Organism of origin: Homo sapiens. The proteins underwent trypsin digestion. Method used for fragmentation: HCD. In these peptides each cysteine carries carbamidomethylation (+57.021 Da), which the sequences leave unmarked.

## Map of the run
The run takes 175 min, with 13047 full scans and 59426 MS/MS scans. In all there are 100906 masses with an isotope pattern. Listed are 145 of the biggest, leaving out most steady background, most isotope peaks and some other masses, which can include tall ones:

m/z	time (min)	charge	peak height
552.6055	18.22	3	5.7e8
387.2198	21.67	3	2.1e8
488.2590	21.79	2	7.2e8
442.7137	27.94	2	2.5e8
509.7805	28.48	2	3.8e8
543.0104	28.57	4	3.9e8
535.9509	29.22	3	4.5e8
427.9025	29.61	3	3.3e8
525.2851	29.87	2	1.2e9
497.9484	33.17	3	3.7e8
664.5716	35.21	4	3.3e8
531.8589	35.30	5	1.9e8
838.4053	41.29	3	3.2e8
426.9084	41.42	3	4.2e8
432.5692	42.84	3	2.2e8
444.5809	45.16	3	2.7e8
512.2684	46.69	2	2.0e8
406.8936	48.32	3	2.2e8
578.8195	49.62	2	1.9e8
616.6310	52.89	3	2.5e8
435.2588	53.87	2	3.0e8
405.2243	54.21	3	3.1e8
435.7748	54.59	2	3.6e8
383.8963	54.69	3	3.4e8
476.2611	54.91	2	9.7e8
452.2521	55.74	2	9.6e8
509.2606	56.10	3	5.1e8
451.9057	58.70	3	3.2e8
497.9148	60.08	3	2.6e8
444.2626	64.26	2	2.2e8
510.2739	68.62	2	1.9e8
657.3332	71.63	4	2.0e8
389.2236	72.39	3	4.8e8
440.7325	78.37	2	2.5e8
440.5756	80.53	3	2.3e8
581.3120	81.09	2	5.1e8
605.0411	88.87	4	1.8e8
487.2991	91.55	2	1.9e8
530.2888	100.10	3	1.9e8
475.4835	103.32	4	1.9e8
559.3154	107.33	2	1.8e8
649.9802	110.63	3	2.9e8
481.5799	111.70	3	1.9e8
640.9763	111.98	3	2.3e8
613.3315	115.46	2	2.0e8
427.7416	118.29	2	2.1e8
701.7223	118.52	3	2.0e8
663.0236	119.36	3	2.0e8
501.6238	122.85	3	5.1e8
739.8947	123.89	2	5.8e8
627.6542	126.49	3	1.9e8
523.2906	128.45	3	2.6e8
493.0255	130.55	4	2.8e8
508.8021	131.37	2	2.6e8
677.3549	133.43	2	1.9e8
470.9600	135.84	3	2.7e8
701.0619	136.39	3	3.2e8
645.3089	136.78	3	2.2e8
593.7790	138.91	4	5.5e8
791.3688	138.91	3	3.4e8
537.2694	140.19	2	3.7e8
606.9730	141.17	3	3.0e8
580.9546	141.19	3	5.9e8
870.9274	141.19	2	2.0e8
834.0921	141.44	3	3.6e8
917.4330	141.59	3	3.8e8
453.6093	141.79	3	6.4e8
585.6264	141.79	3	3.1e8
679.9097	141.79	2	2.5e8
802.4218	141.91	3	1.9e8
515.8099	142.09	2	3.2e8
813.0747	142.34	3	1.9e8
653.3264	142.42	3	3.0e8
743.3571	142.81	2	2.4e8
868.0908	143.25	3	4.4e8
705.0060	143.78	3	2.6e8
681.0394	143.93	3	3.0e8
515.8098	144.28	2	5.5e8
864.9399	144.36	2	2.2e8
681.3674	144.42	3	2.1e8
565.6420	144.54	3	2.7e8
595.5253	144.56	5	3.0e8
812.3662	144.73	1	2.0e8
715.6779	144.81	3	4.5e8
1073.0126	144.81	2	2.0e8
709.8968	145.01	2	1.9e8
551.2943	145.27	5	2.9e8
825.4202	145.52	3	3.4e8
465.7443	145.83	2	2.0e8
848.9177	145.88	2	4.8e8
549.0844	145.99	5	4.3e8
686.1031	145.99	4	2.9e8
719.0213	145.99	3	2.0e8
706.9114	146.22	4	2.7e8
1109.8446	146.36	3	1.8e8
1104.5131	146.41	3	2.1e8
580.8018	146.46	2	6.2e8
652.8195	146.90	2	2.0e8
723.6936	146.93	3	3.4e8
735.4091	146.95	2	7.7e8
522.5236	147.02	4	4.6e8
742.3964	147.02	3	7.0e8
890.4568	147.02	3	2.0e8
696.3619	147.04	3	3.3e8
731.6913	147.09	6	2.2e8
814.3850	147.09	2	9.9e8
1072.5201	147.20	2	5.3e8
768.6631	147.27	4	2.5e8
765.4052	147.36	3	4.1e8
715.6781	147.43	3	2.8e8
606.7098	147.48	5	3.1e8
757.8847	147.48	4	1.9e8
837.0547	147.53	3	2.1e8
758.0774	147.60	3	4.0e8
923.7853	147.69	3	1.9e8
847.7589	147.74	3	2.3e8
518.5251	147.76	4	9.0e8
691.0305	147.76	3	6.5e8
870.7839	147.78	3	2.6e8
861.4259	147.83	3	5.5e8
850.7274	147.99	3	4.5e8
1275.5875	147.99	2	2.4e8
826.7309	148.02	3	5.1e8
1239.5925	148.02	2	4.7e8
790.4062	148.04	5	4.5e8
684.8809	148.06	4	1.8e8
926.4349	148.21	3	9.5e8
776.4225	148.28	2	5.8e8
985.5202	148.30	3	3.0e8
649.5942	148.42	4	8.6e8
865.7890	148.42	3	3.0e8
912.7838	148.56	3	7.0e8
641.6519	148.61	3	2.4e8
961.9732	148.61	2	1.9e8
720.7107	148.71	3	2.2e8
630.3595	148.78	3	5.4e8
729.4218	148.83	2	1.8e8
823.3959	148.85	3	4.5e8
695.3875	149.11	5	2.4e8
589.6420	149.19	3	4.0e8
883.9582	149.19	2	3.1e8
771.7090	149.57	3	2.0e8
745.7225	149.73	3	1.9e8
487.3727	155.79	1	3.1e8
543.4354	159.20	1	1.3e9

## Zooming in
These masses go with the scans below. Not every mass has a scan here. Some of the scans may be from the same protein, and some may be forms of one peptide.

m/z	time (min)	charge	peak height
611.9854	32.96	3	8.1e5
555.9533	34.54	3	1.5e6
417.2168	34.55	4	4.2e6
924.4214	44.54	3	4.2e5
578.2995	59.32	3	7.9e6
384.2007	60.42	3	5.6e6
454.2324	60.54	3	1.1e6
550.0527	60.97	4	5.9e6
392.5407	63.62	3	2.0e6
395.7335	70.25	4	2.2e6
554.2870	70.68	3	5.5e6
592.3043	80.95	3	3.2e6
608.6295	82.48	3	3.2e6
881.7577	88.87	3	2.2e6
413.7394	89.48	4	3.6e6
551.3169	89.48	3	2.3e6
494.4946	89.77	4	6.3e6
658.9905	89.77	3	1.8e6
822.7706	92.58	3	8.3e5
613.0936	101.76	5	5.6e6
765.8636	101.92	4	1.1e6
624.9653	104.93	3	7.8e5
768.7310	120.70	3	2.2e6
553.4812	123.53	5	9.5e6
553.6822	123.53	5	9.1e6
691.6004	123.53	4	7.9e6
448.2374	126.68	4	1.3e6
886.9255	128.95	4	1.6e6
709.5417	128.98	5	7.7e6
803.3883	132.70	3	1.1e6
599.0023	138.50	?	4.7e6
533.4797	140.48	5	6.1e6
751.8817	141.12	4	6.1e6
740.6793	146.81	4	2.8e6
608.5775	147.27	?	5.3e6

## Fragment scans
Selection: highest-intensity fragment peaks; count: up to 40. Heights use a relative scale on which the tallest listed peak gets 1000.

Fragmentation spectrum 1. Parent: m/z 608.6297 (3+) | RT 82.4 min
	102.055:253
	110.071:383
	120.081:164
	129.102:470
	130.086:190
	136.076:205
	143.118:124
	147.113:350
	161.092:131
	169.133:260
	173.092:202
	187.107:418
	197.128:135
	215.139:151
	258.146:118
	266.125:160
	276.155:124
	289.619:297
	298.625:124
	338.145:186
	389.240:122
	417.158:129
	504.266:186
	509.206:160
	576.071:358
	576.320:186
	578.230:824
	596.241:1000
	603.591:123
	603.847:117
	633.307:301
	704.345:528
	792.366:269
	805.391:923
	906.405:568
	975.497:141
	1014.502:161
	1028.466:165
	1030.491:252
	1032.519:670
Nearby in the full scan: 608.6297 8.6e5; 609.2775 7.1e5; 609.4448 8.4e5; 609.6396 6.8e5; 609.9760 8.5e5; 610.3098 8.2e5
Peak annotations: y_1 +K at 147.113, y_2 +E at 276.155, y_3 +I at 389.240, y_4 +D at 504.266, y_5 +E at 633.307, y_6 +A at 704.345, y_7 +T at 805.391, y_9 +GL at 975.497, y_10 +G at 1032.519, b_2 +HQ at 266.125, b_4 +DQ at 509.206, b_5 +S at 596.241, b_5²⁺ at 298.625, b_7 +PV at 792.366, b_9 +GG at 906.405, y_1-H2O at 129.102, y_1-NH3 at 130.086, y_2-H2O at 258.146, y_10-H2O at 1014.502, b_5-H2O at 578.230, b_5-H2O²⁺ at 289.619, b_6-H2O²⁺ at 338.145, int. PV-CO at 169.133, int. TA at 173.092, int. PV at 197.128, int. LT at 215.139, int. TAED at 417.158, imm. E at 102.055, imm. H at 110.071
Match: HQDQSPVGGLTAEDIEK
Match confidence: 99%

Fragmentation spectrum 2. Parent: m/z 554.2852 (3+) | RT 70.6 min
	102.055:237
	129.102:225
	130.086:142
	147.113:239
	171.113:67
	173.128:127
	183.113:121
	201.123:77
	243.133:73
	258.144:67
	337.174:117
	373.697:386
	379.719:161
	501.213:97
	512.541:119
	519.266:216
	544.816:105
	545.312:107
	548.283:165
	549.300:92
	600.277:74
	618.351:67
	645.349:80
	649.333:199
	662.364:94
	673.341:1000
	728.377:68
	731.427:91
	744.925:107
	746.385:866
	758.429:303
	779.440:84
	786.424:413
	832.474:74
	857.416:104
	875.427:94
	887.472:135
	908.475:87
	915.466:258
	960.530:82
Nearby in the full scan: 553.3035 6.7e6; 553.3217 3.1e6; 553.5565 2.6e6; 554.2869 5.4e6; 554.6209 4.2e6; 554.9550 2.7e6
Peak annotations: y_1 +K at 147.113, y_5 at 548.283, y_6 +T at 649.333, y_7 +P at 746.385, y_7²⁺ at 373.697, y_8 +E at 875.427, b_5 at 519.266, b_7 +PG at 673.341, b_7²⁺ at 337.174, b_8 +I at 786.424, b_9 +E at 915.466, y_1-H2O at 129.102, y_1-NH3 at 130.086, y_7-H2O at 728.377, y_8-H2O at 857.416, a_7 at 645.349, a_8 at 758.429, a_9 at 887.472, int. GI at 171.113, int. IE at 243.133, int. PTGNM at 501.213, int. PTGNMV at 600.277, imm. E at 102.055
Match: ARAYGPGIEPTGNMVK
Match confidence: 90%

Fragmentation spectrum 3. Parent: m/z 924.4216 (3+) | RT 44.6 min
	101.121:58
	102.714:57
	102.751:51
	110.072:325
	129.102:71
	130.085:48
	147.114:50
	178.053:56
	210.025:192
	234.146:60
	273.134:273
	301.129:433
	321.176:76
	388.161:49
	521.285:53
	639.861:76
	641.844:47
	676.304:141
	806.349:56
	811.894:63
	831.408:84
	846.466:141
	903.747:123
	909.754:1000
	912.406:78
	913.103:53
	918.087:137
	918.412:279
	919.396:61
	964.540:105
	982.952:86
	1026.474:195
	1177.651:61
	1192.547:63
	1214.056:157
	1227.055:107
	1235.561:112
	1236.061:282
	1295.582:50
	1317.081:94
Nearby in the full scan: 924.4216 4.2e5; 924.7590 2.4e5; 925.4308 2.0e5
Peak annotations: y_1 +K at 147.114, y_2 +S at 234.146, y_3 +S at 321.176, y_5 +IS at 521.285, y_9 at 964.540, y_12 +GGV at 1177.651, y_18²⁺ at 811.894, y_24²⁺ at 982.952, y_25²⁺ +S at 1026.474, b_2 +HY at 301.129, b_3 +S at 388.161, b_9 at 919.396, y_1-H2O at 129.102, y_1-NH3 at 130.085, y_19-H2O²⁺ at 831.408, a_2 at 273.134, prec-NH3³⁺ at 918.087, imm. H at 110.072
Match: HYSSSRSGGGGGGGGCGGGGGVSSLRISSSK picked at isotope +2
Match confidence: 90%

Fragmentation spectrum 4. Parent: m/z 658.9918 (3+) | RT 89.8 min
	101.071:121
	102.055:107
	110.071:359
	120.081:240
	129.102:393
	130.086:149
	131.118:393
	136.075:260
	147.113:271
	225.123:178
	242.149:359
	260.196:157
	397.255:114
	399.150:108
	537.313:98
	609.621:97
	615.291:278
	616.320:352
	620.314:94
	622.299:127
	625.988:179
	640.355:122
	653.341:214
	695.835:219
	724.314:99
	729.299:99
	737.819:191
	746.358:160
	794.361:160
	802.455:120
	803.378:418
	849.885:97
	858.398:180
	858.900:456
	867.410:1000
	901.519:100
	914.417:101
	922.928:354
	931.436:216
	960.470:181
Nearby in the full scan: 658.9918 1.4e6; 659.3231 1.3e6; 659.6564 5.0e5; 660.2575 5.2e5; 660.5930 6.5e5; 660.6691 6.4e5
Peak annotations: y_1 +K at 147.113, y_2 +L at 260.196, y_3 +H at 397.255, y_9²⁺ at 622.299, y_10²⁺ +F at 695.835, y_11²⁺ +T at 746.358, y_12²⁺ +N at 803.378, y_13²⁺ +Q at 867.410, y_14²⁺ +Q at 931.436, b_2 +IQ at 242.149, y_1-H2O at 129.102, y_1-NH3 at 130.086, y_13-NH3²⁺ at 858.900, y_14-NH3²⁺ at 922.928, b_2-NH3 at 225.123, imm. Q at 101.071, imm. E at 102.055, imm. H at 110.071, imm. F at 120.081
Match: IQQNTFTRWCNEHLK
Match confidence: 99%

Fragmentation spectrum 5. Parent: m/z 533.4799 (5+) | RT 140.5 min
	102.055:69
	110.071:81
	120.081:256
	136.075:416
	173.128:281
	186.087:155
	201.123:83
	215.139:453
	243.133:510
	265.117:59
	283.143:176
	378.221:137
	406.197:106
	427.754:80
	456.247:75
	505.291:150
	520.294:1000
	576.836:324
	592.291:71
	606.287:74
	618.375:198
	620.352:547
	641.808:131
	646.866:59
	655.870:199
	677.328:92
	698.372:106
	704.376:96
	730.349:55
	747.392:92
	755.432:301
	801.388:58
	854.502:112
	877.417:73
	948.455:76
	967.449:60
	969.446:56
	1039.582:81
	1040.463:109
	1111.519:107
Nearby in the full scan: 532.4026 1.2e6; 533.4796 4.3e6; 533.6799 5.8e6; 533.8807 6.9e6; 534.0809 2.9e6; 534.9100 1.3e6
Peak annotations: y_4 at 505.291, y_5 +L at 618.375, y_6 +H at 755.432, y_6²⁺ at 378.221, y_7 +V at 854.502, y_7²⁺ at 427.754, y_9 +GQ at 1039.582, y_9²⁺ at 520.294, y_10²⁺ +I at 576.836, y_11²⁺ +S at 620.352, y_12²⁺ +A at 655.870, y_19³⁺ at 704.376, b_2 +LE at 243.133, b_3 +Y at 406.197, b_7 at 967.449, b_9²⁺ +PF at 606.287, b_10²⁺ +A at 641.808, b_11²⁺ +A at 677.328, y_12-H2O²⁺ at 646.866, a_2 at 215.139, int. SI-CO at 173.128, int. GQ at 186.087, int. SI at 201.123, imm. E at 102.055, imm. H at 110.071, imm. F at 120.081, imm. Y at 136.075
Match: LEYFEERPFAAASIGQVHLARMK
Match confidence: 99%

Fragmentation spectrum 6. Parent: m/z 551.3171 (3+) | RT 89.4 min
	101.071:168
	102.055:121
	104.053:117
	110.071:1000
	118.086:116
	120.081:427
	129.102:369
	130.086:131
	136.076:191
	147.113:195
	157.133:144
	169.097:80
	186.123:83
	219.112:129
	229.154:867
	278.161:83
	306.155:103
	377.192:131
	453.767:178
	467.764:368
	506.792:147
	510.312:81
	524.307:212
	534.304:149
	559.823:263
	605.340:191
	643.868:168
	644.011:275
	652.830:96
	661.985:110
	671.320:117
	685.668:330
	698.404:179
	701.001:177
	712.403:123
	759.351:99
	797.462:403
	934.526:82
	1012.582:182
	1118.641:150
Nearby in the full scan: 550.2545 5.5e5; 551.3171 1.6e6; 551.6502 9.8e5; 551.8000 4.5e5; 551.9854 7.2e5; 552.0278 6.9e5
Peak annotations: y_2 +PL at 229.154, y_5 +PAH at 534.304, y_6 +A at 605.340, b_8 at 797.462, b_9 +H at 934.526, b_9²⁺ at 467.764, b_10²⁺ +L at 524.307, b_11 +A at 1118.641, b_11²⁺ at 559.823, b_13²⁺ +PA at 643.868, b_14²⁺ +H at 712.403, a_2 at 157.133, int. AP at 169.097, int. PAH at 306.155, int. APAH at 377.192, imm. Q at 101.071, imm. H at 110.071
Match: AISRAGLQHLAPAHPL
Match confidence: 90%

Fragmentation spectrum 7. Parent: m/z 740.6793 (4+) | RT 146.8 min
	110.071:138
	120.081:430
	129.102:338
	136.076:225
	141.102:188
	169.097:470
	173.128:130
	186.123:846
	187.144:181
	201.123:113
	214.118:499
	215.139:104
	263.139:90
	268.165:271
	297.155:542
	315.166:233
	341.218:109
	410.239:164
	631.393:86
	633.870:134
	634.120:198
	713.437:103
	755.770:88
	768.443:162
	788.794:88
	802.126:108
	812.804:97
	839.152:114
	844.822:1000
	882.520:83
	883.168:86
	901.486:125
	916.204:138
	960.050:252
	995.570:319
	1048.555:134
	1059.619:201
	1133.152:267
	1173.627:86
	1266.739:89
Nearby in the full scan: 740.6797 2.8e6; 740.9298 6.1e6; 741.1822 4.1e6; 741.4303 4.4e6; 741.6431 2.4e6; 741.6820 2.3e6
Peak annotations: y_5 at 631.393, y_6 +H at 768.443, y_16²⁺ at 960.050, y_17²⁺ +A at 995.570, y_18²⁺ +K at 1059.619, y_19²⁺ +F at 1133.152, y_19³⁺ at 755.770, y_20³⁺ +V at 788.794, y_22²⁺ +PA at 1266.739, y_22³⁺ at 844.822, y_23³⁺ +L at 882.520, y_24³⁺ +T at 916.204, b_2 +NV at 214.118, b_3 +T at 315.166, y_1-H2O at 129.102, b_3-H2O at 297.155, b_4-H2O at 410.239, a_2 at 186.123, int. PA-CO at 141.102, int. PA at 169.097, int. VT-CO at 173.128, int. TL-CO at 187.144, int. VT at 201.123, int. TL at 215.139, int. PAV at 268.165, imm. H at 110.071, imm. F at 120.081
Match: NVTLPAVFKAPIRPDIVNFVHTNLRK
Match confidence: 90%

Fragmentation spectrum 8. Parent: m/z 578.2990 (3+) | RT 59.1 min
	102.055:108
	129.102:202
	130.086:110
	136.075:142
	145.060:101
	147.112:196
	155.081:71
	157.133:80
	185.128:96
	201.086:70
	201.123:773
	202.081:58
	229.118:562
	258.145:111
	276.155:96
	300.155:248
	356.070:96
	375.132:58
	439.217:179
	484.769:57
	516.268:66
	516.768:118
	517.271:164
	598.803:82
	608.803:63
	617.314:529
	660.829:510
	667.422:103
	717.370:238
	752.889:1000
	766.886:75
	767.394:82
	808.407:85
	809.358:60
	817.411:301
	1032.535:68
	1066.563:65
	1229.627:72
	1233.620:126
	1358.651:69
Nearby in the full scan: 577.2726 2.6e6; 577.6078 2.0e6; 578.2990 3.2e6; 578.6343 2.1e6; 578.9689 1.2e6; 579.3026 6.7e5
Peak annotations: y_1 +K at 147.112, y_2 +E at 276.155, y_3 +Y at 439.217, y_10 at 1233.620, y_10²⁺ at 617.314, y_11²⁺ +S at 660.829, y_12²⁺ +L at 717.370, y_13²⁺ +A at 752.889, y_14²⁺ +E at 817.411, b_2 +VE at 229.118, b_3 +A at 300.155, y_1-H2O at 129.102, y_1-NH3 at 130.086, y_2-H2O at 258.145, y_10-NH3²⁺ at 608.803, a_2 at 201.123, int. PG at 155.081, int. AL-CO at 157.133, int. AL at 185.128, int. EA at 201.086, imm. E at 102.055, imm. Y at 136.075
Match: VEALSPGDRQQIYEK
Match confidence: 99%

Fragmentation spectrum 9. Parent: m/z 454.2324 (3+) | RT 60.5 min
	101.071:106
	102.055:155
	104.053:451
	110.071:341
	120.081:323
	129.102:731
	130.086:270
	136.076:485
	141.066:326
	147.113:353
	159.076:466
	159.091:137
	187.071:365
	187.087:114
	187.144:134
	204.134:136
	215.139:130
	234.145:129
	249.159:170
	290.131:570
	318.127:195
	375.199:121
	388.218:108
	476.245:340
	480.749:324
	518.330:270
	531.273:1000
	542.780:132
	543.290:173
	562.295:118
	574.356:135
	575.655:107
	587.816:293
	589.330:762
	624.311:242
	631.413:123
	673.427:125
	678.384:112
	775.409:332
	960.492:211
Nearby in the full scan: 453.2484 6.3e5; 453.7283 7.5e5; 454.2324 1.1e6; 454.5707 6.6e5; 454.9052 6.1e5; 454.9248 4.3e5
Peak annotations: y_1 +K at 147.113, y_2 +G at 204.134, y_4 +PS at 388.218, y_9 at 960.492, y_9²⁺ at 480.749, y_10²⁺ +T at 531.273, y_11²⁺ +I at 587.816, b_2 +GE at 187.071, y_1-H2O at 129.102, y_1-NH3 at 130.086, a_2 at 159.076, imm. E at 102.055, imm. M at 104.053
Match: GEITGEVRMPSGK
Match confidence: 65%
Other contenders: GELTGEVRMPSGK [30%]

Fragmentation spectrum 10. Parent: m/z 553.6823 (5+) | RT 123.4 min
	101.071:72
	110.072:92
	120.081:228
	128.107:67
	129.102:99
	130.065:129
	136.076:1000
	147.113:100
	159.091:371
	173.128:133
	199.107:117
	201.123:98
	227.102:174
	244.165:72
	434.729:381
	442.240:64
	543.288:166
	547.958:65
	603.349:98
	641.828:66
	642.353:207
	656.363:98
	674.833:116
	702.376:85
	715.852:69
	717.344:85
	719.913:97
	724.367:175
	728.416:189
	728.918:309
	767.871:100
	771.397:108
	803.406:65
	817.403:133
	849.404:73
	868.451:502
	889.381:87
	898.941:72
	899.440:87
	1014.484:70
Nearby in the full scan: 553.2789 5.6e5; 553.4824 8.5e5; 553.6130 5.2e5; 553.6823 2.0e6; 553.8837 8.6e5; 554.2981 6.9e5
Peak annotations: y_1 +K at 147.113, y_4 +GTH at 442.240, y_5 +T at 543.288, y_6 +V at 642.353, y_7 +E at 771.397, y_8 +P at 868.451, y_8²⁺ at 434.729, b_2 +VT at 201.123, b_12²⁺ at 674.833, b_13²⁺ +V at 724.367, b_14²⁺ +W at 817.403, b_15²⁺ +Y at 898.941, y_1-H2O at 129.102, b_13-NH3²⁺ at 715.852, a_2 at 173.128, a_3 at 244.165, int. PE-CO at 199.107, int. PE at 227.102, imm. H at 110.072, imm. F at 120.081, imm. Y at 136.076, imm. W at 159.091, b_15²⁺ M+1 at 899.440
Match: VTANNDKNRTFSVWYVPEVTGTHK picked at isotope +1
Match confidence: 90%

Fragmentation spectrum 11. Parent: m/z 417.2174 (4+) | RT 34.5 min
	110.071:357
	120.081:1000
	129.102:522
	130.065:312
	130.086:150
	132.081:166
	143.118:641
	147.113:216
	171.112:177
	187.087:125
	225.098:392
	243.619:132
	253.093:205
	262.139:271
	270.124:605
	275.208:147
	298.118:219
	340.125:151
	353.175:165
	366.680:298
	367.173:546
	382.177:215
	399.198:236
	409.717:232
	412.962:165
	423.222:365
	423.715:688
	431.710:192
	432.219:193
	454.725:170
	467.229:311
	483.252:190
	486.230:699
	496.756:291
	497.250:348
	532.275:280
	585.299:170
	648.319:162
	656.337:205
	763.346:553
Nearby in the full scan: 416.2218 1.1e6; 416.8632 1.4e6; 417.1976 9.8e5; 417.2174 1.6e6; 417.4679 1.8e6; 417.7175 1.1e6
Peak annotations: y_1 +K at 147.113, y_2 +D at 262.139, y_3 +H at 399.198, y_4 +S at 486.230, y_4²⁺ at 243.619, y_5 +V at 585.299, y_6 +A at 656.337, b_11³⁺ at 423.222, y_1-H2O at 129.102, y_1-NH3 at 130.086, b_6-H2O²⁺ at 366.680, b_6-NH3²⁺ at 367.173, b_7-NH3²⁺ at 423.715, b_8-H2O²⁺ at 496.756, b_8-NH3²⁺ at 497.250, b_9-H2O²⁺ at 532.275, prec-NH3⁴⁺ at 412.962, int. AV-CO at 143.118, int. AV at 171.112, int. SH at 225.098, int. HD at 253.093, int. SHD at 340.125, imm. H at 110.071, imm. F at 120.081
Match: QAHREQLFAVSHDK
Match confidence: 90%

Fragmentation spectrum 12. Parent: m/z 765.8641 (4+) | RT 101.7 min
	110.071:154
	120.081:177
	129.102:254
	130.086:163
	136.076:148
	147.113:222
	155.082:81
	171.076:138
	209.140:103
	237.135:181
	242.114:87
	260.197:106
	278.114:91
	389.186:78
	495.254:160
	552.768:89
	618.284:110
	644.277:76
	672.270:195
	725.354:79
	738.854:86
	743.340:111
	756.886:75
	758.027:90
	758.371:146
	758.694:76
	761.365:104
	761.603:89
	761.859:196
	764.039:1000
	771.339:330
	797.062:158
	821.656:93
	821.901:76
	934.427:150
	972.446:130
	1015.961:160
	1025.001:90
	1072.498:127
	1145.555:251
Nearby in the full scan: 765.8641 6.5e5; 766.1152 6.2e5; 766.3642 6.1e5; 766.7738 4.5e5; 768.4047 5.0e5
Peak annotations: y_1 +K at 147.113, y_2 +L at 260.197, y_8²⁺ at 495.254, y_9²⁺ +D at 552.768, y_13²⁺ at 738.854, y_18²⁺ at 1025.001, y_21²⁺ +PGS at 1145.555, y_21³⁺ at 764.039, y_22³⁺ +V at 797.062, b_2 +YN at 278.114, b_5 +EQH at 672.270, b_6 +V at 771.339, b_25³⁺ at 934.427, y_1-H2O at 129.102, y_1-NH3 at 130.086, a_5 at 644.277, prec-H2O⁴⁺ at 761.365, prec-NH3⁴⁺ at 761.603, int. PG at 155.082, int. HV-CO at 209.140, int. HV at 237.135, int. PGS at 242.114, imm. H at 110.071, imm. F at 120.081, imm. Y at 136.076, prec-NH3⁴⁺ M+1 at 761.859
Match: YNEQHVPGSPFTARVTGDDSMRMSHLK
Match confidence: 90%

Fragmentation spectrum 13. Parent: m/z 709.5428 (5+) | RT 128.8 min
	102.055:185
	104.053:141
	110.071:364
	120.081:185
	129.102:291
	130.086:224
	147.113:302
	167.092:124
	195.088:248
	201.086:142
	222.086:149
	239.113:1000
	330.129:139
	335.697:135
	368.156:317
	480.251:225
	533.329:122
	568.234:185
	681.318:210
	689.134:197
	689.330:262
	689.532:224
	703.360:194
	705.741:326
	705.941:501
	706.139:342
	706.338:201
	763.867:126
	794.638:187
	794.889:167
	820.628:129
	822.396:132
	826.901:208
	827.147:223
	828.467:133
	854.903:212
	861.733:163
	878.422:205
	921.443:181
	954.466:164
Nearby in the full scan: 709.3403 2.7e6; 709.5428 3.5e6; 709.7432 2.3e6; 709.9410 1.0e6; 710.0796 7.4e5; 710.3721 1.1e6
Peak annotations: y_1 +K at 147.113, y_5 at 533.329, y_6²⁺ +H at 335.697, y_9²⁺ +MGT at 480.251, y_23³⁺ at 878.422, y_24³⁺ +E at 921.443, y_25³⁺ +V at 954.466, b_2 +TH at 239.113, b_3 +E at 368.156, b_5 +AE at 568.234, b_6 +I at 681.318, b_22³⁺ at 861.733, y_1-H2O at 129.102, y_1-NH3 at 130.086, prec-NH3⁵⁺ at 705.741, int. EA at 201.086, int. EAE at 330.129, imm. E at 102.055, imm. M at 104.053, imm. H at 110.071, imm. F at 120.081, prec-NH3⁵⁺ M+1 at 705.941, prec-NH3⁵⁺ M+2 at 706.139, prec-NH3⁵⁺ M+3 at 706.338
Match: THEAEIVEGENHTYCIRFVPAEMGTHTVSVK picked at isotope +2
Match confidence: 85%

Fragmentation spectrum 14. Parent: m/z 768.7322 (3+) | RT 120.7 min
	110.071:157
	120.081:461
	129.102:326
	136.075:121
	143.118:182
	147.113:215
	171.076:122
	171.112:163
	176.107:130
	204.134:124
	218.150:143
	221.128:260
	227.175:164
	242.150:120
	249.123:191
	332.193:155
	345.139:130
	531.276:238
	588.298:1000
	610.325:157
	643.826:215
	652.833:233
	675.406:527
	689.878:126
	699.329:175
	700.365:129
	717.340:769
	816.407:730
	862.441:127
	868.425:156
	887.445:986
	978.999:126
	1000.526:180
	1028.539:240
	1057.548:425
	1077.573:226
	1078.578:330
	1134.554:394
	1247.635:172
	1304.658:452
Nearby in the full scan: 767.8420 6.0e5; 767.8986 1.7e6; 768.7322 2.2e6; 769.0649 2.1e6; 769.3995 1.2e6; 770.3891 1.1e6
Peak annotations: y_1 +K at 147.113, y_2 +A at 218.150, y_5 +PSE at 531.276, y_6 +G at 588.298, y_7 +E at 717.340, y_8 +V at 816.407, y_9 +A at 887.445, y_10 +L at 1000.526, y_11 +G at 1057.548, y_21²⁺ at 978.999, y_22²⁺ +V at 1028.539, b_2 +FT at 249.123, b_8 at 862.441, b_12 at 1134.554, b_13 +L at 1247.635, b_14 +G at 1304.658, b_14²⁺ at 652.833, y_1-H2O at 129.102, y_7-H2O at 699.329, b_14-H2O²⁺ at 643.826, b_15-H2O²⁺ at 700.365, a_2 at 221.128, int. GL-CO at 143.118, int. GL at 171.112, int. GLA at 242.150, imm. F at 120.081
Match: FTVETRGAGTGGLGLAVEGPSEAK
Match confidence: 99%

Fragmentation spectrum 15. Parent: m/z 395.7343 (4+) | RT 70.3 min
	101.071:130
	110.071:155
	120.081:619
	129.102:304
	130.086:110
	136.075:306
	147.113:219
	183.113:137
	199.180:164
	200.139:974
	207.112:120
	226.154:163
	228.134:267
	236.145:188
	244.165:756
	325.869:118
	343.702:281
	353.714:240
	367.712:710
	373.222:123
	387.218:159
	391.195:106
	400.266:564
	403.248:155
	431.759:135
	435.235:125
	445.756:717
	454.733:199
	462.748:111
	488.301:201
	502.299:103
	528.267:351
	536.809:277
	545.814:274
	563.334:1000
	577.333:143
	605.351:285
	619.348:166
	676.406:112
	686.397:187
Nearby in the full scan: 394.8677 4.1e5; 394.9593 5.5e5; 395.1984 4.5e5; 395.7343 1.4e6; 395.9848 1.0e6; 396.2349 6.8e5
Peak annotations: y_1 +K at 147.113, y_2 +P at 244.165, y_5 +SFV at 577.333, b_6²⁺ at 367.712, b_8²⁺ +VG at 445.756, b_9²⁺ +I at 502.299, b_10²⁺ +S at 545.814, b_11²⁺ +F at 619.348, y_1-H2O at 129.102, y_1-NH3 at 130.086, y_2-H2O at 226.154, b_10-H2O²⁺ at 536.809, imm. H at 110.071, imm. F at 120.081
Match: RLRNGHVGISFVPK
Match confidence: 99%

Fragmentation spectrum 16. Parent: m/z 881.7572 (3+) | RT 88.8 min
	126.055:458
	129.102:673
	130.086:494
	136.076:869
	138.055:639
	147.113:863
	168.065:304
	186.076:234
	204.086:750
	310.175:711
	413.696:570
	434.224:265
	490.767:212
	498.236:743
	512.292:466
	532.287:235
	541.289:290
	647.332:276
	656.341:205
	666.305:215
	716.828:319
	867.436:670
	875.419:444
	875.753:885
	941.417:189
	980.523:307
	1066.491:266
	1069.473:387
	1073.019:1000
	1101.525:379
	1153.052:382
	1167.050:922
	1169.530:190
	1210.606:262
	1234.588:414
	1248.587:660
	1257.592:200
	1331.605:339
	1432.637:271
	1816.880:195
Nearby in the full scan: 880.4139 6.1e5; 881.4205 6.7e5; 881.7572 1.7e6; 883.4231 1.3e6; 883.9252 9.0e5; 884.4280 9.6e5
Peak annotations: y_1 +K at 147.113, y_2 +Y at 310.175, y_4 +GM at 498.236, y_7²⁺ +RGD at 413.696, y_8 +D at 941.417, y_9 +Q at 1069.473, y_11 +YV at 1331.605, y_11²⁺ at 666.305, y_12 +T at 1432.637, y_12²⁺ at 716.828, b_5 at 512.292, b_9 at 867.436, b_9²⁺ at 434.224, b_10 +L at 980.523, b_10²⁺ at 490.767, b_11²⁺ +T at 541.289, b_12 +E at 1210.606, b_13²⁺ +T at 656.341, b_17 at 1816.880, b_20²⁺ +RGD at 1073.019, b_21²⁺ +G at 1101.525, b_22²⁺ +M at 1167.050, b_23²⁺ +Y at 1248.587, y_1-H2O at 129.102, y_1-NH3 at 130.086, b_11-H2O²⁺ at 532.287, b_13-H2O²⁺ at 647.332, prec-H2O³⁺ at 875.419, prec-NH3³⁺ at 875.753, imm. Y at 136.076
Match: ARVANPSGNLTETYVQDRGDGMYK picked at isotope +1
Match confidence: 99%

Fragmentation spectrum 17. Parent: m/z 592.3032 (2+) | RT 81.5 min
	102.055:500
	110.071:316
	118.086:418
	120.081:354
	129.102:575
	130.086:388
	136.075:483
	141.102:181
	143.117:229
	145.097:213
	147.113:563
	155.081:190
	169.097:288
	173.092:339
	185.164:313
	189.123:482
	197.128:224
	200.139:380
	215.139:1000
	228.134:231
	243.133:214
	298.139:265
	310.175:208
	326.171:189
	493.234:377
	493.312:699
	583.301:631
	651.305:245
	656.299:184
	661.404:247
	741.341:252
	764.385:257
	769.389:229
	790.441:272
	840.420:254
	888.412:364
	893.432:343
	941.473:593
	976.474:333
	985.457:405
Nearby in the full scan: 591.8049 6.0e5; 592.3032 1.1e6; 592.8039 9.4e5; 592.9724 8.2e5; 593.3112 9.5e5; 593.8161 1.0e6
Peak annotations: y_1 +V at 118.086, y_2 +A at 189.123, b_6 at 651.305, b_7 +L at 764.385, b_8 +E at 893.432, b_9-H2O at 976.474, a_2 at 185.164, imm. E at 102.055, imm. H at 110.071
Match: VIGHEDLETAV picked at isotope +1
Match confidence: 99%

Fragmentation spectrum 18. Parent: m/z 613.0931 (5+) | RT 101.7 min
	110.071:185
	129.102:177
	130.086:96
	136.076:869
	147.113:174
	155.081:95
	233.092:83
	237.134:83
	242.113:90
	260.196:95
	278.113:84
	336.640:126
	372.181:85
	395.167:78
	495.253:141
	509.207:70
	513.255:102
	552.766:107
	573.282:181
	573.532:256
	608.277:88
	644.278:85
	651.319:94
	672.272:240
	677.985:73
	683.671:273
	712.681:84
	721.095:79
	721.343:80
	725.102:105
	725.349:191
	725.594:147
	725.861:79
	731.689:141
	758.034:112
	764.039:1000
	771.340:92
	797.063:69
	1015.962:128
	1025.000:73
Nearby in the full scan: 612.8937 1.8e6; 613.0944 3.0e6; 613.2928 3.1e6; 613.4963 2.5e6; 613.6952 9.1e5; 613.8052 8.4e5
Peak annotations: y_1 +K at 147.113, y_2 +L at 260.196, y_8²⁺ at 495.253, y_9²⁺ +D at 552.766, y_17³⁺ at 651.319, y_18²⁺ +P at 1025.000, y_18³⁺ at 683.671, y_19³⁺ +S at 712.681, y_20³⁺ +G at 731.689, y_21³⁺ +P at 764.039, y_22³⁺ +V at 797.063, b_2 +YN at 278.113, b_5 +EQH at 672.272, b_5²⁺ at 336.640, b_6 +V at 771.340, y_1-H2O at 129.102, y_1-NH3 at 130.086, a_5 at 644.278, int. PG at 155.081, int. HV at 237.134, int. PGS at 242.113, int. EQH at 395.167, int. NEQH at 509.207, imm. H at 110.071, imm. Y at 136.076
Match: YNEQHVPGSPFTARVTGDDSMRMSHLK picked at isotope +1
Match confidence: 90%

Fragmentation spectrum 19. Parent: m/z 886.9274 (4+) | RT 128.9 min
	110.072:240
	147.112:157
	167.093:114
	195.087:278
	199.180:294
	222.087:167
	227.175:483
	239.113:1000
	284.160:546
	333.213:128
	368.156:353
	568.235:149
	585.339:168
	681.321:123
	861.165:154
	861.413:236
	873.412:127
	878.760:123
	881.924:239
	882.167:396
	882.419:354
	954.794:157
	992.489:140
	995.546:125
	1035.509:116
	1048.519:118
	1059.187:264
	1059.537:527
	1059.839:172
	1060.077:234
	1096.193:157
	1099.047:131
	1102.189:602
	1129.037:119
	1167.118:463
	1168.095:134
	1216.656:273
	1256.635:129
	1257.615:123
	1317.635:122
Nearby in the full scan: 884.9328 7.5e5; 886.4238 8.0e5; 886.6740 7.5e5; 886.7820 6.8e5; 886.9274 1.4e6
Peak annotations: y_1 +K at 147.112, y_3 +SV at 333.213, y_12 at 1256.635, b_2 +TH at 239.113, b_3 +E at 368.156, b_5 +AE at 568.235, b_6 +I at 681.321, prec-NH3⁴⁺ at 881.924, imm. H at 110.072, prec-NH3⁴⁺ M+1 at 882.167, prec-NH3⁴⁺ M+2 at 882.419
Match: THEAEIVEGENHTYCIRFVPAEMGTHTVSVK picked at isotope +3
Match confidence: 55%

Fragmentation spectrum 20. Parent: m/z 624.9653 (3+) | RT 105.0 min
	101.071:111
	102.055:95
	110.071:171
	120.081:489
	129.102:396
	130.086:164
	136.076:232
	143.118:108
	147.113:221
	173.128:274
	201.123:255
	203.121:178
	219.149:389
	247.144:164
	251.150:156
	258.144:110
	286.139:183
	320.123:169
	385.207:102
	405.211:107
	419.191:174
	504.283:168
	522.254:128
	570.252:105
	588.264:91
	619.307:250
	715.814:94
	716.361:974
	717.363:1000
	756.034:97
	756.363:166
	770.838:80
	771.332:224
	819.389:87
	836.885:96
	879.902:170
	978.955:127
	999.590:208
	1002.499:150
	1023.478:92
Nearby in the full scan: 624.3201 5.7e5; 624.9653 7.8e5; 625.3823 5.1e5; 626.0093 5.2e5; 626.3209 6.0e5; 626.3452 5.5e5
Peak annotations: y_1 +K at 147.113, y_8 at 1023.478, y_11²⁺ +DYE at 715.814, y_14²⁺ +SLQ at 879.902, b_2 +IS at 201.123, y_1-H2O at 129.102, y_1-NH3 at 130.086, y_2-H2O at 258.144, y_12-H2O²⁺ at 770.838, y_12-NH3²⁺ at 771.332, a_2 at 173.128, imm. Q at 101.071, imm. E at 102.055, imm. H at 110.071, imm. F at 120.081, imm. Y at 136.076
Match: ISLQDYEGFHYDKEK picked at isotope +1
Match confidence: 90%

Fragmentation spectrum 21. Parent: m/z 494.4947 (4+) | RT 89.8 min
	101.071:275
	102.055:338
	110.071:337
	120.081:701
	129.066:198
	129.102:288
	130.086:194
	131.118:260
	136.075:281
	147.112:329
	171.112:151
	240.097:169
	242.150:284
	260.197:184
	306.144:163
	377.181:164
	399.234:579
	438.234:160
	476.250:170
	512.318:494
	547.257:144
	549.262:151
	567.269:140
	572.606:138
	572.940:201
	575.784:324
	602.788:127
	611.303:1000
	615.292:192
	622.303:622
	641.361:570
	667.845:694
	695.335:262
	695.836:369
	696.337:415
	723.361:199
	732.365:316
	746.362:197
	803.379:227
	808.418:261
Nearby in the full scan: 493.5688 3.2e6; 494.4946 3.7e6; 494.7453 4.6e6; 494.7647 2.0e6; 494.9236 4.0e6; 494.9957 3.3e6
Same neutral mass as scan 4, at another charge and at about the same time. Shared peaks include scan 4's b_2, y_1, y_2, y_9²⁺, y_10²⁺, y_11²⁺ and y_12²⁺.
Peak annotations: y_1 +K at 147.112, y_2 +L at 260.197, y_9²⁺ at 622.303, y_10²⁺ +F at 695.836, y_11²⁺ +T at 746.362, y_12²⁺ +N at 803.379, b_2 +IQ at 242.150, b_6 at 732.365, y_1-H2O at 129.102, y_1-NH3 at 130.086, imm. Q at 101.071, imm. E at 102.055, imm. H at 110.071, imm. F at 120.081, y_10²⁺ M+1 at 696.337
Match: IQQNTFTRWCNEHLK
Match confidence: 99%
Probable second peptide in the scan: VAAYAAQLEQYQK [z=3] - b_2 at 171.112, y_3 at 438.234, b_5 at 476.250, y_5 at 695.335, y_6 at 808.418

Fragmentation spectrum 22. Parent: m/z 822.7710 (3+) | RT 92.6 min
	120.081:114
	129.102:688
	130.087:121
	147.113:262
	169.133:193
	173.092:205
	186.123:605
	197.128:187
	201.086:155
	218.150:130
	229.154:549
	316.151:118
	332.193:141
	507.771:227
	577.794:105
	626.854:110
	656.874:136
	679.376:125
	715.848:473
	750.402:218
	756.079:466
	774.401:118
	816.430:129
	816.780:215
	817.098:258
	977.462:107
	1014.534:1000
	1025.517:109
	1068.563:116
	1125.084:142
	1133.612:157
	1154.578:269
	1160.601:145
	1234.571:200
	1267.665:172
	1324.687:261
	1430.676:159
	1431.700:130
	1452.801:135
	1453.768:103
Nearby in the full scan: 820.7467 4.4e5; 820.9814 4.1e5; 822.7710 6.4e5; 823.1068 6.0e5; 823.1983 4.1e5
Peak annotations: y_1 +K at 147.113, y_2 +A at 218.150, y_3 +N at 332.193, y_6 +FTV at 679.376, y_7 +H at 816.430, y_9 +PT at 1014.534, y_9²⁺ at 507.771, y_12²⁺ +LGK at 656.874, y_22²⁺ at 1133.612, y_22³⁺ at 756.079, b_2 +AE at 201.086, b_12 at 1154.578, b_12²⁺ at 577.794, b_13 +L at 1267.665, b_14 +G at 1324.687, b_22²⁺ at 1125.084, b_23²⁺ +A at 1160.601, y_1-H2O at 129.102, y_1-NH3 at 130.087, a_2 at 173.092, prec-H2O³⁺ at 816.780, prec-NH3³⁺ at 817.098, int. GK at 186.123, imm. F at 120.081
Match: AEGPGLSRTGVELGKPTHFTVNAK
Match confidence: 90%

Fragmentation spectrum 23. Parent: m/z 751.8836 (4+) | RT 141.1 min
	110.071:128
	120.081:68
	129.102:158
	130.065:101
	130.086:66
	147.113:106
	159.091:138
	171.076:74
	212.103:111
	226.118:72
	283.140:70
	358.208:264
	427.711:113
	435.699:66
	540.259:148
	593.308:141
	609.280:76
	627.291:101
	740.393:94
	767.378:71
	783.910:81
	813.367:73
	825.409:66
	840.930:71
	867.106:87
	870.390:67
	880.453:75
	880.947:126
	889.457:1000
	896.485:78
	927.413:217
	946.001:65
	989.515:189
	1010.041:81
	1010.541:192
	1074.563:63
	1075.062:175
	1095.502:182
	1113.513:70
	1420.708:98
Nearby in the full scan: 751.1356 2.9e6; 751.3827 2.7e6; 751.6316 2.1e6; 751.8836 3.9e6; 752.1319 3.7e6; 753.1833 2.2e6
Peak annotations: y_1 +K at 147.113, y_3 +PN at 358.208, y_8 at 767.378, y_14²⁺ at 740.393, y_15²⁺ +S at 783.910, y_16²⁺ +N at 840.930, y_17²⁺ +P at 889.457, y_17³⁺ at 593.308, y_18²⁺ +I at 946.001, y_19²⁺ +S at 989.515, b_5 at 540.259, b_6 +S at 627.291, b_7 +W at 813.367, b_8 +G at 870.390, b_8²⁺ at 435.699, b_9 +G at 927.413, b_11 +VS at 1113.513, y_1-H2O at 129.102, y_1-NH3 at 130.086, y_5-NH3²⁺ at 283.140, y_17-H2O²⁺ at 880.453, y_17-NH3²⁺ at 880.947, b_6-H2O at 609.280, b_11-H2O at 1095.502, int. PN at 212.103, imm. H at 110.071, imm. F at 120.081, imm. W at 159.091
Match: HTAMVSWGGVSIPNSPFRVNVGAGSHPNK picked at isotope +1
Match confidence: 99%

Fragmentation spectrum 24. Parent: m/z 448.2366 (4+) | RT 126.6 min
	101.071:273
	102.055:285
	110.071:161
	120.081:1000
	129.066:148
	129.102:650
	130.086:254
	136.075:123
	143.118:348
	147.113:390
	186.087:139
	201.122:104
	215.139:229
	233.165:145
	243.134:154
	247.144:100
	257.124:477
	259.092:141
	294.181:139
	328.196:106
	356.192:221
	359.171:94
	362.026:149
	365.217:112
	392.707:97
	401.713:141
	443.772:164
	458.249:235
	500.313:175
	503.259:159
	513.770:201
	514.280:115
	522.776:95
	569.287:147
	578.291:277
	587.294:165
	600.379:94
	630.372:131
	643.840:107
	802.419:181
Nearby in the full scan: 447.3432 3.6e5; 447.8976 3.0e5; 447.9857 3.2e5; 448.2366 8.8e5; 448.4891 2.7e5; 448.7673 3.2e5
Peak annotations: -
Match: no reliable match

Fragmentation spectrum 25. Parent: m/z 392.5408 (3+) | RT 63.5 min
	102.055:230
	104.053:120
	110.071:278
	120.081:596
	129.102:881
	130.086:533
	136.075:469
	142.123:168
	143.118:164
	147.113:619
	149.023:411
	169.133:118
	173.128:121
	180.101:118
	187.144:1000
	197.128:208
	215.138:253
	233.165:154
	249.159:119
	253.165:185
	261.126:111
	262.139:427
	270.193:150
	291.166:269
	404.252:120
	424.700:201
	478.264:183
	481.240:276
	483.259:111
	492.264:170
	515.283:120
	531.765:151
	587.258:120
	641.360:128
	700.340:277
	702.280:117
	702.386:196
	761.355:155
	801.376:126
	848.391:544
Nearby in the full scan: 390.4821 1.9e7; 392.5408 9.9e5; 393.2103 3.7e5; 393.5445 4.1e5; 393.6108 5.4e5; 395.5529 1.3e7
Peak annotations: y_1 +K at 147.113, y_2 +D at 262.139, y_6 at 761.355, y_7 +S at 848.391, y_7²⁺ at 424.700, y_8²⁺ +L at 481.240, y_9²⁺ +T at 531.765, b_2 +LT at 215.138, y_1-H2O at 129.102, y_1-NH3 at 130.086, b_2-H2O at 197.128, a_2 at 187.144, imm. M at 104.053
Match: LTLSMRPDDK
Match confidence: 99%

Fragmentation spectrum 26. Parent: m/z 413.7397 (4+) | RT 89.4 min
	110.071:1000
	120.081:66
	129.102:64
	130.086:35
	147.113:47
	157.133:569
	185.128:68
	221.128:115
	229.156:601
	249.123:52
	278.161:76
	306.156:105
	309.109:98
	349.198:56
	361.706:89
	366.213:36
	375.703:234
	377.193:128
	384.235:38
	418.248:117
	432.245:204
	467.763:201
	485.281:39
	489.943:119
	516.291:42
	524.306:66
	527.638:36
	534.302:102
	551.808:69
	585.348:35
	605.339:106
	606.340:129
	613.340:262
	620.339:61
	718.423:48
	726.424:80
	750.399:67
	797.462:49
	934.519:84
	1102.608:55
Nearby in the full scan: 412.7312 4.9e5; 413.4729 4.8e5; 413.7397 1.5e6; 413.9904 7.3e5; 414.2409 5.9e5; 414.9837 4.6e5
The same neutral mass as scan 6, in a different charge state and at about the same time. Shared peaks include scan 6's b_8, b_9, b_9²⁺, b_10²⁺, y_2, y_5 and y_6.
Peak annotations: y_2 +PL at 229.156, y_3 +H at 366.213, y_5 +PA at 534.302, y_6 +A at 605.339, y_7 +L at 718.423, y_14³⁺ at 489.943, y_15³⁺ +I at 527.638, b_2 +AI at 185.128, b_8 at 797.462, b_9 +H at 934.519, b_9²⁺ at 467.763, b_10²⁺ +L at 524.306, a_2 at 157.133, int. PAH at 306.156, int. APAH at 377.193, imm. H at 110.071
Match: AISRAGLQHLAPAHPL
Match confidence: 99%

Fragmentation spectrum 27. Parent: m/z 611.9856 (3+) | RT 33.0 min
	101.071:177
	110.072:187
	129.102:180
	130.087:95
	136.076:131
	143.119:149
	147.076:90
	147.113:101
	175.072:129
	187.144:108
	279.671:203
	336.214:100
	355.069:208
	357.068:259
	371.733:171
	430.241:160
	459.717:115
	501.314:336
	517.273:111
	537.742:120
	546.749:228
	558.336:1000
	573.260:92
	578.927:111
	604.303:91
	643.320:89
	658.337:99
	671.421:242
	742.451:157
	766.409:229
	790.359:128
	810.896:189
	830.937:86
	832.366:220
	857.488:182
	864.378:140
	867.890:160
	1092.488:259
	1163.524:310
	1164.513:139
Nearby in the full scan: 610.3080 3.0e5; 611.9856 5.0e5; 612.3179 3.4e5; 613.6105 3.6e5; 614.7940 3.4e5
Peak annotations: y_1 +K at 147.113, y_4 +PTR at 501.314, y_5 +G at 558.336, y_5²⁺ at 279.671, y_6 +L at 671.421, y_6²⁺ at 336.214, y_7 +A at 742.451, y_7²⁺ at 371.733, y_8 +D at 857.488, y_15²⁺ at 766.409, b_2 +SS at 175.072, b_9 at 864.378, b_11 +LD at 1092.488, b_11²⁺ at 546.749, b_12 +A at 1163.524, y_1-H2O at 129.102, y_1-NH3 at 130.087, b_11-H2O²⁺ at 537.742, b_12-H2O²⁺ at 573.260, a_2 at 147.076, imm. Q at 101.071
Match: SSQGSRSSSLDALGPTRK
Match confidence: 99%

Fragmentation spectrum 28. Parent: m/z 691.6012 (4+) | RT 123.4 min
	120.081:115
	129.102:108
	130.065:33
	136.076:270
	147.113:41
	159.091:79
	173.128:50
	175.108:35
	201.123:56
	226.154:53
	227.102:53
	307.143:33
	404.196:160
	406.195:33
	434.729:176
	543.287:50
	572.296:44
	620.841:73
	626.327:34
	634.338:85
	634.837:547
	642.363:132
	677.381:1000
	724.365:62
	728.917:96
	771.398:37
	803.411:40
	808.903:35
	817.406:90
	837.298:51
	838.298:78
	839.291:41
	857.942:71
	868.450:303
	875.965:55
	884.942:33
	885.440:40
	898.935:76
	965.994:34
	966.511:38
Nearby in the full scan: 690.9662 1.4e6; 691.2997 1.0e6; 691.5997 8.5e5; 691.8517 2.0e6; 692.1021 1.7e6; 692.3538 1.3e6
Peak annotations: y_1 +K at 147.113, y_5 at 543.287, y_7 +EV at 771.398, y_8 +P at 868.450, y_8²⁺ at 434.729, b_2 +VT at 201.123, b_13²⁺ at 724.365, b_14²⁺ +W at 817.406, b_15²⁺ +Y at 898.935, y_1-H2O at 129.102, a_2 at 173.128, imm. F at 120.081, imm. Y at 136.076, imm. W at 159.091
Match: VTANNDKNRTFSVWYVPEVTGTHK
Match confidence: 90%

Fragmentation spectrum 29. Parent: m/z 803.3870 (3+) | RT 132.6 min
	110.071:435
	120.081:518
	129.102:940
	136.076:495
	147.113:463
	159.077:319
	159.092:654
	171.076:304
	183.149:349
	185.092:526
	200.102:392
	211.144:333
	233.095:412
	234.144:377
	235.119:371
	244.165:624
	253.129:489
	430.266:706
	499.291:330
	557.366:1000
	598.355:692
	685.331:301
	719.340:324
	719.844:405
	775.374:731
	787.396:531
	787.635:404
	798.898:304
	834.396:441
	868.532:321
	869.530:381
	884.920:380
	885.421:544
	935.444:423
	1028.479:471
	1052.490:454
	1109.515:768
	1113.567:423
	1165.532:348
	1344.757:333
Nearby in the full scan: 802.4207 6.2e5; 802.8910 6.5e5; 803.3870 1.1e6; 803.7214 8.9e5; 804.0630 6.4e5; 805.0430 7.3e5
Peak annotations: y_1 +K at 147.113, y_2 +S at 234.144, y_4 +PV at 430.266, y_10 at 1052.490, y_11 +G at 1109.515, b_2 +GT at 159.077, b_11 at 1113.567, y_1-H2O at 129.102, imm. Y at 136.076, imm. W at 159.092
Match: GTGNDLARTLNWGGGYTDEPVSK
Match confidence: 90%

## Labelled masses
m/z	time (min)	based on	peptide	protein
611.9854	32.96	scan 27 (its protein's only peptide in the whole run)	SSQGSRSSSLDALGPTRK	C1orf198 (rests on one peptide)
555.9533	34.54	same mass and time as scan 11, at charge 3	QAHREQLFAVSHDK	PITRM1
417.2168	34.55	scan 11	QAHREQLFAVSHDK	PITRM1
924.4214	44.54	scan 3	HYSSSRSGGGGGGGGCGGGGGVSSLRISSSK picked at isotope +2	KRT10 (or a close relative), a contaminant
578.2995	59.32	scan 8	VEALSPGDRQQIYEK	PITRM1
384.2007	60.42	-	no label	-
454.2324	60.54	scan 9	GEITGEVRMPSGK (I or L uncertain)	FLNA (or a close relative)
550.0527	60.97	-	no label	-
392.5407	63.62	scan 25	LTLSMRPDDK	PITRM1
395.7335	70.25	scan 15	RLRNGHVGISFVPK	FLNA
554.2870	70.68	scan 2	ARAYGPGIEPTGNMVK	FLNA
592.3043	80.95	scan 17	VIGHEDLETAV picked at isotope +1	DGKI
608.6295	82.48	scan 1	HQDQSPVGGLTAEDIEK	COQ8A
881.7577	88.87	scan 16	ARVANPSGNLTETYVQDRGDGMYK picked at isotope +1	FLNA
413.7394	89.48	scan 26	AISRAGLQHLAPAHPL	DGKI
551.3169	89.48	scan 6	AISRAGLQHLAPAHPL	DGKI
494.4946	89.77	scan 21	IQQNTFTRWCNEHLK	FLNA (or a close relative)
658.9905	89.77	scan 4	IQQNTFTRWCNEHLK	FLNA (or a close relative)
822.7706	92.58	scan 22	AEGPGLSRTGVELGKPTHFTVNAK	FLNA
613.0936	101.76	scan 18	YNEQHVPGSPFTARVTGDDSMRMSHLK picked at isotope +1	FLNA
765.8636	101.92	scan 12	YNEQHVPGSPFTARVTGDDSMRMSHLK	FLNA
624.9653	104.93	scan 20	ISLQDYEGFHYDKEK picked at isotope +1	DGKI
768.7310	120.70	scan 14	FTVETRGAGTGGLGLAVEGPSEAK	FLNA
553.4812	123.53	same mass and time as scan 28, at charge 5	VTANNDKNRTFSVWYVPEVTGTHK	FLNA
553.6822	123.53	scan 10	VTANNDKNRTFSVWYVPEVTGTHK picked at isotope +1	FLNA
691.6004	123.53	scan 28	VTANNDKNRTFSVWYVPEVTGTHK	FLNA
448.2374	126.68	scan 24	no label	-
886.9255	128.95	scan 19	THEAEIVEGENHTYCIRFVPAEMGTHTVSVK picked at isotope +3 (uncertain)	FLNA, if the peptide is right
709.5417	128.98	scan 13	THEAEIVEGENHTYCIRFVPAEMGTHTVSVK picked at isotope +2	FLNA
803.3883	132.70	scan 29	GTGNDLARTLNWGGGYTDEPVSK	DGKI (or a close relative)
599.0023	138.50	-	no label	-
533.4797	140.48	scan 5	LEYFEERPFAAASIGQVHLARMK	COQ8A
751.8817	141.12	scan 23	HTAMVSWGGVSIPNSPFRVNVGAGSHPNK picked at isotope +1	FLNA
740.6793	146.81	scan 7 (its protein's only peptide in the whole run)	NVTLPAVFKAPIRPDIVNFVHTNLRK	RPL4 (rests on one peptide)
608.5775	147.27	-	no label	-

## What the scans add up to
- Scans 1 and 5: 2 peptides of Atypical kinase COQ8A, mitochondrial (COQ8A, Q8NI60). These scans cover residues 164-180 and 328-350 of its 647 residues.
- Scans 2, 4, 9, 10, 12, 13, 14, 15, 16, 18, 21, 22, 23 and 28: 11 peptides of Filamin-A (FLNA, P21333). These scans cover residues 44-58, 284-299, 332-355, 743-771, 877-900, 1295-1318, 1376-1399, 1802-1814, 1938-1964, 2001-2014 and 2185-2215 of its 2647 residues. 2 of the peptides could also come from a close relative. Scan 19 may belong here too.
- Scans 6, 17, 20, 26 and 29: 4 peptides of Diacylglycerol kinase iota (DGKI, O75912). These scans cover residues 136-151, 462-484, 731-745 and 1047-1057 of its 1057 residues. 1 of the peptides could also come from a close relative.
- Scans 8, 11 and 25: 3 peptides of Presequence protease, mitochondrial (PITRM1, Q5JRX3). These scans cover residues 500-509, 526-540 and 987-1000 of its 1037 residues.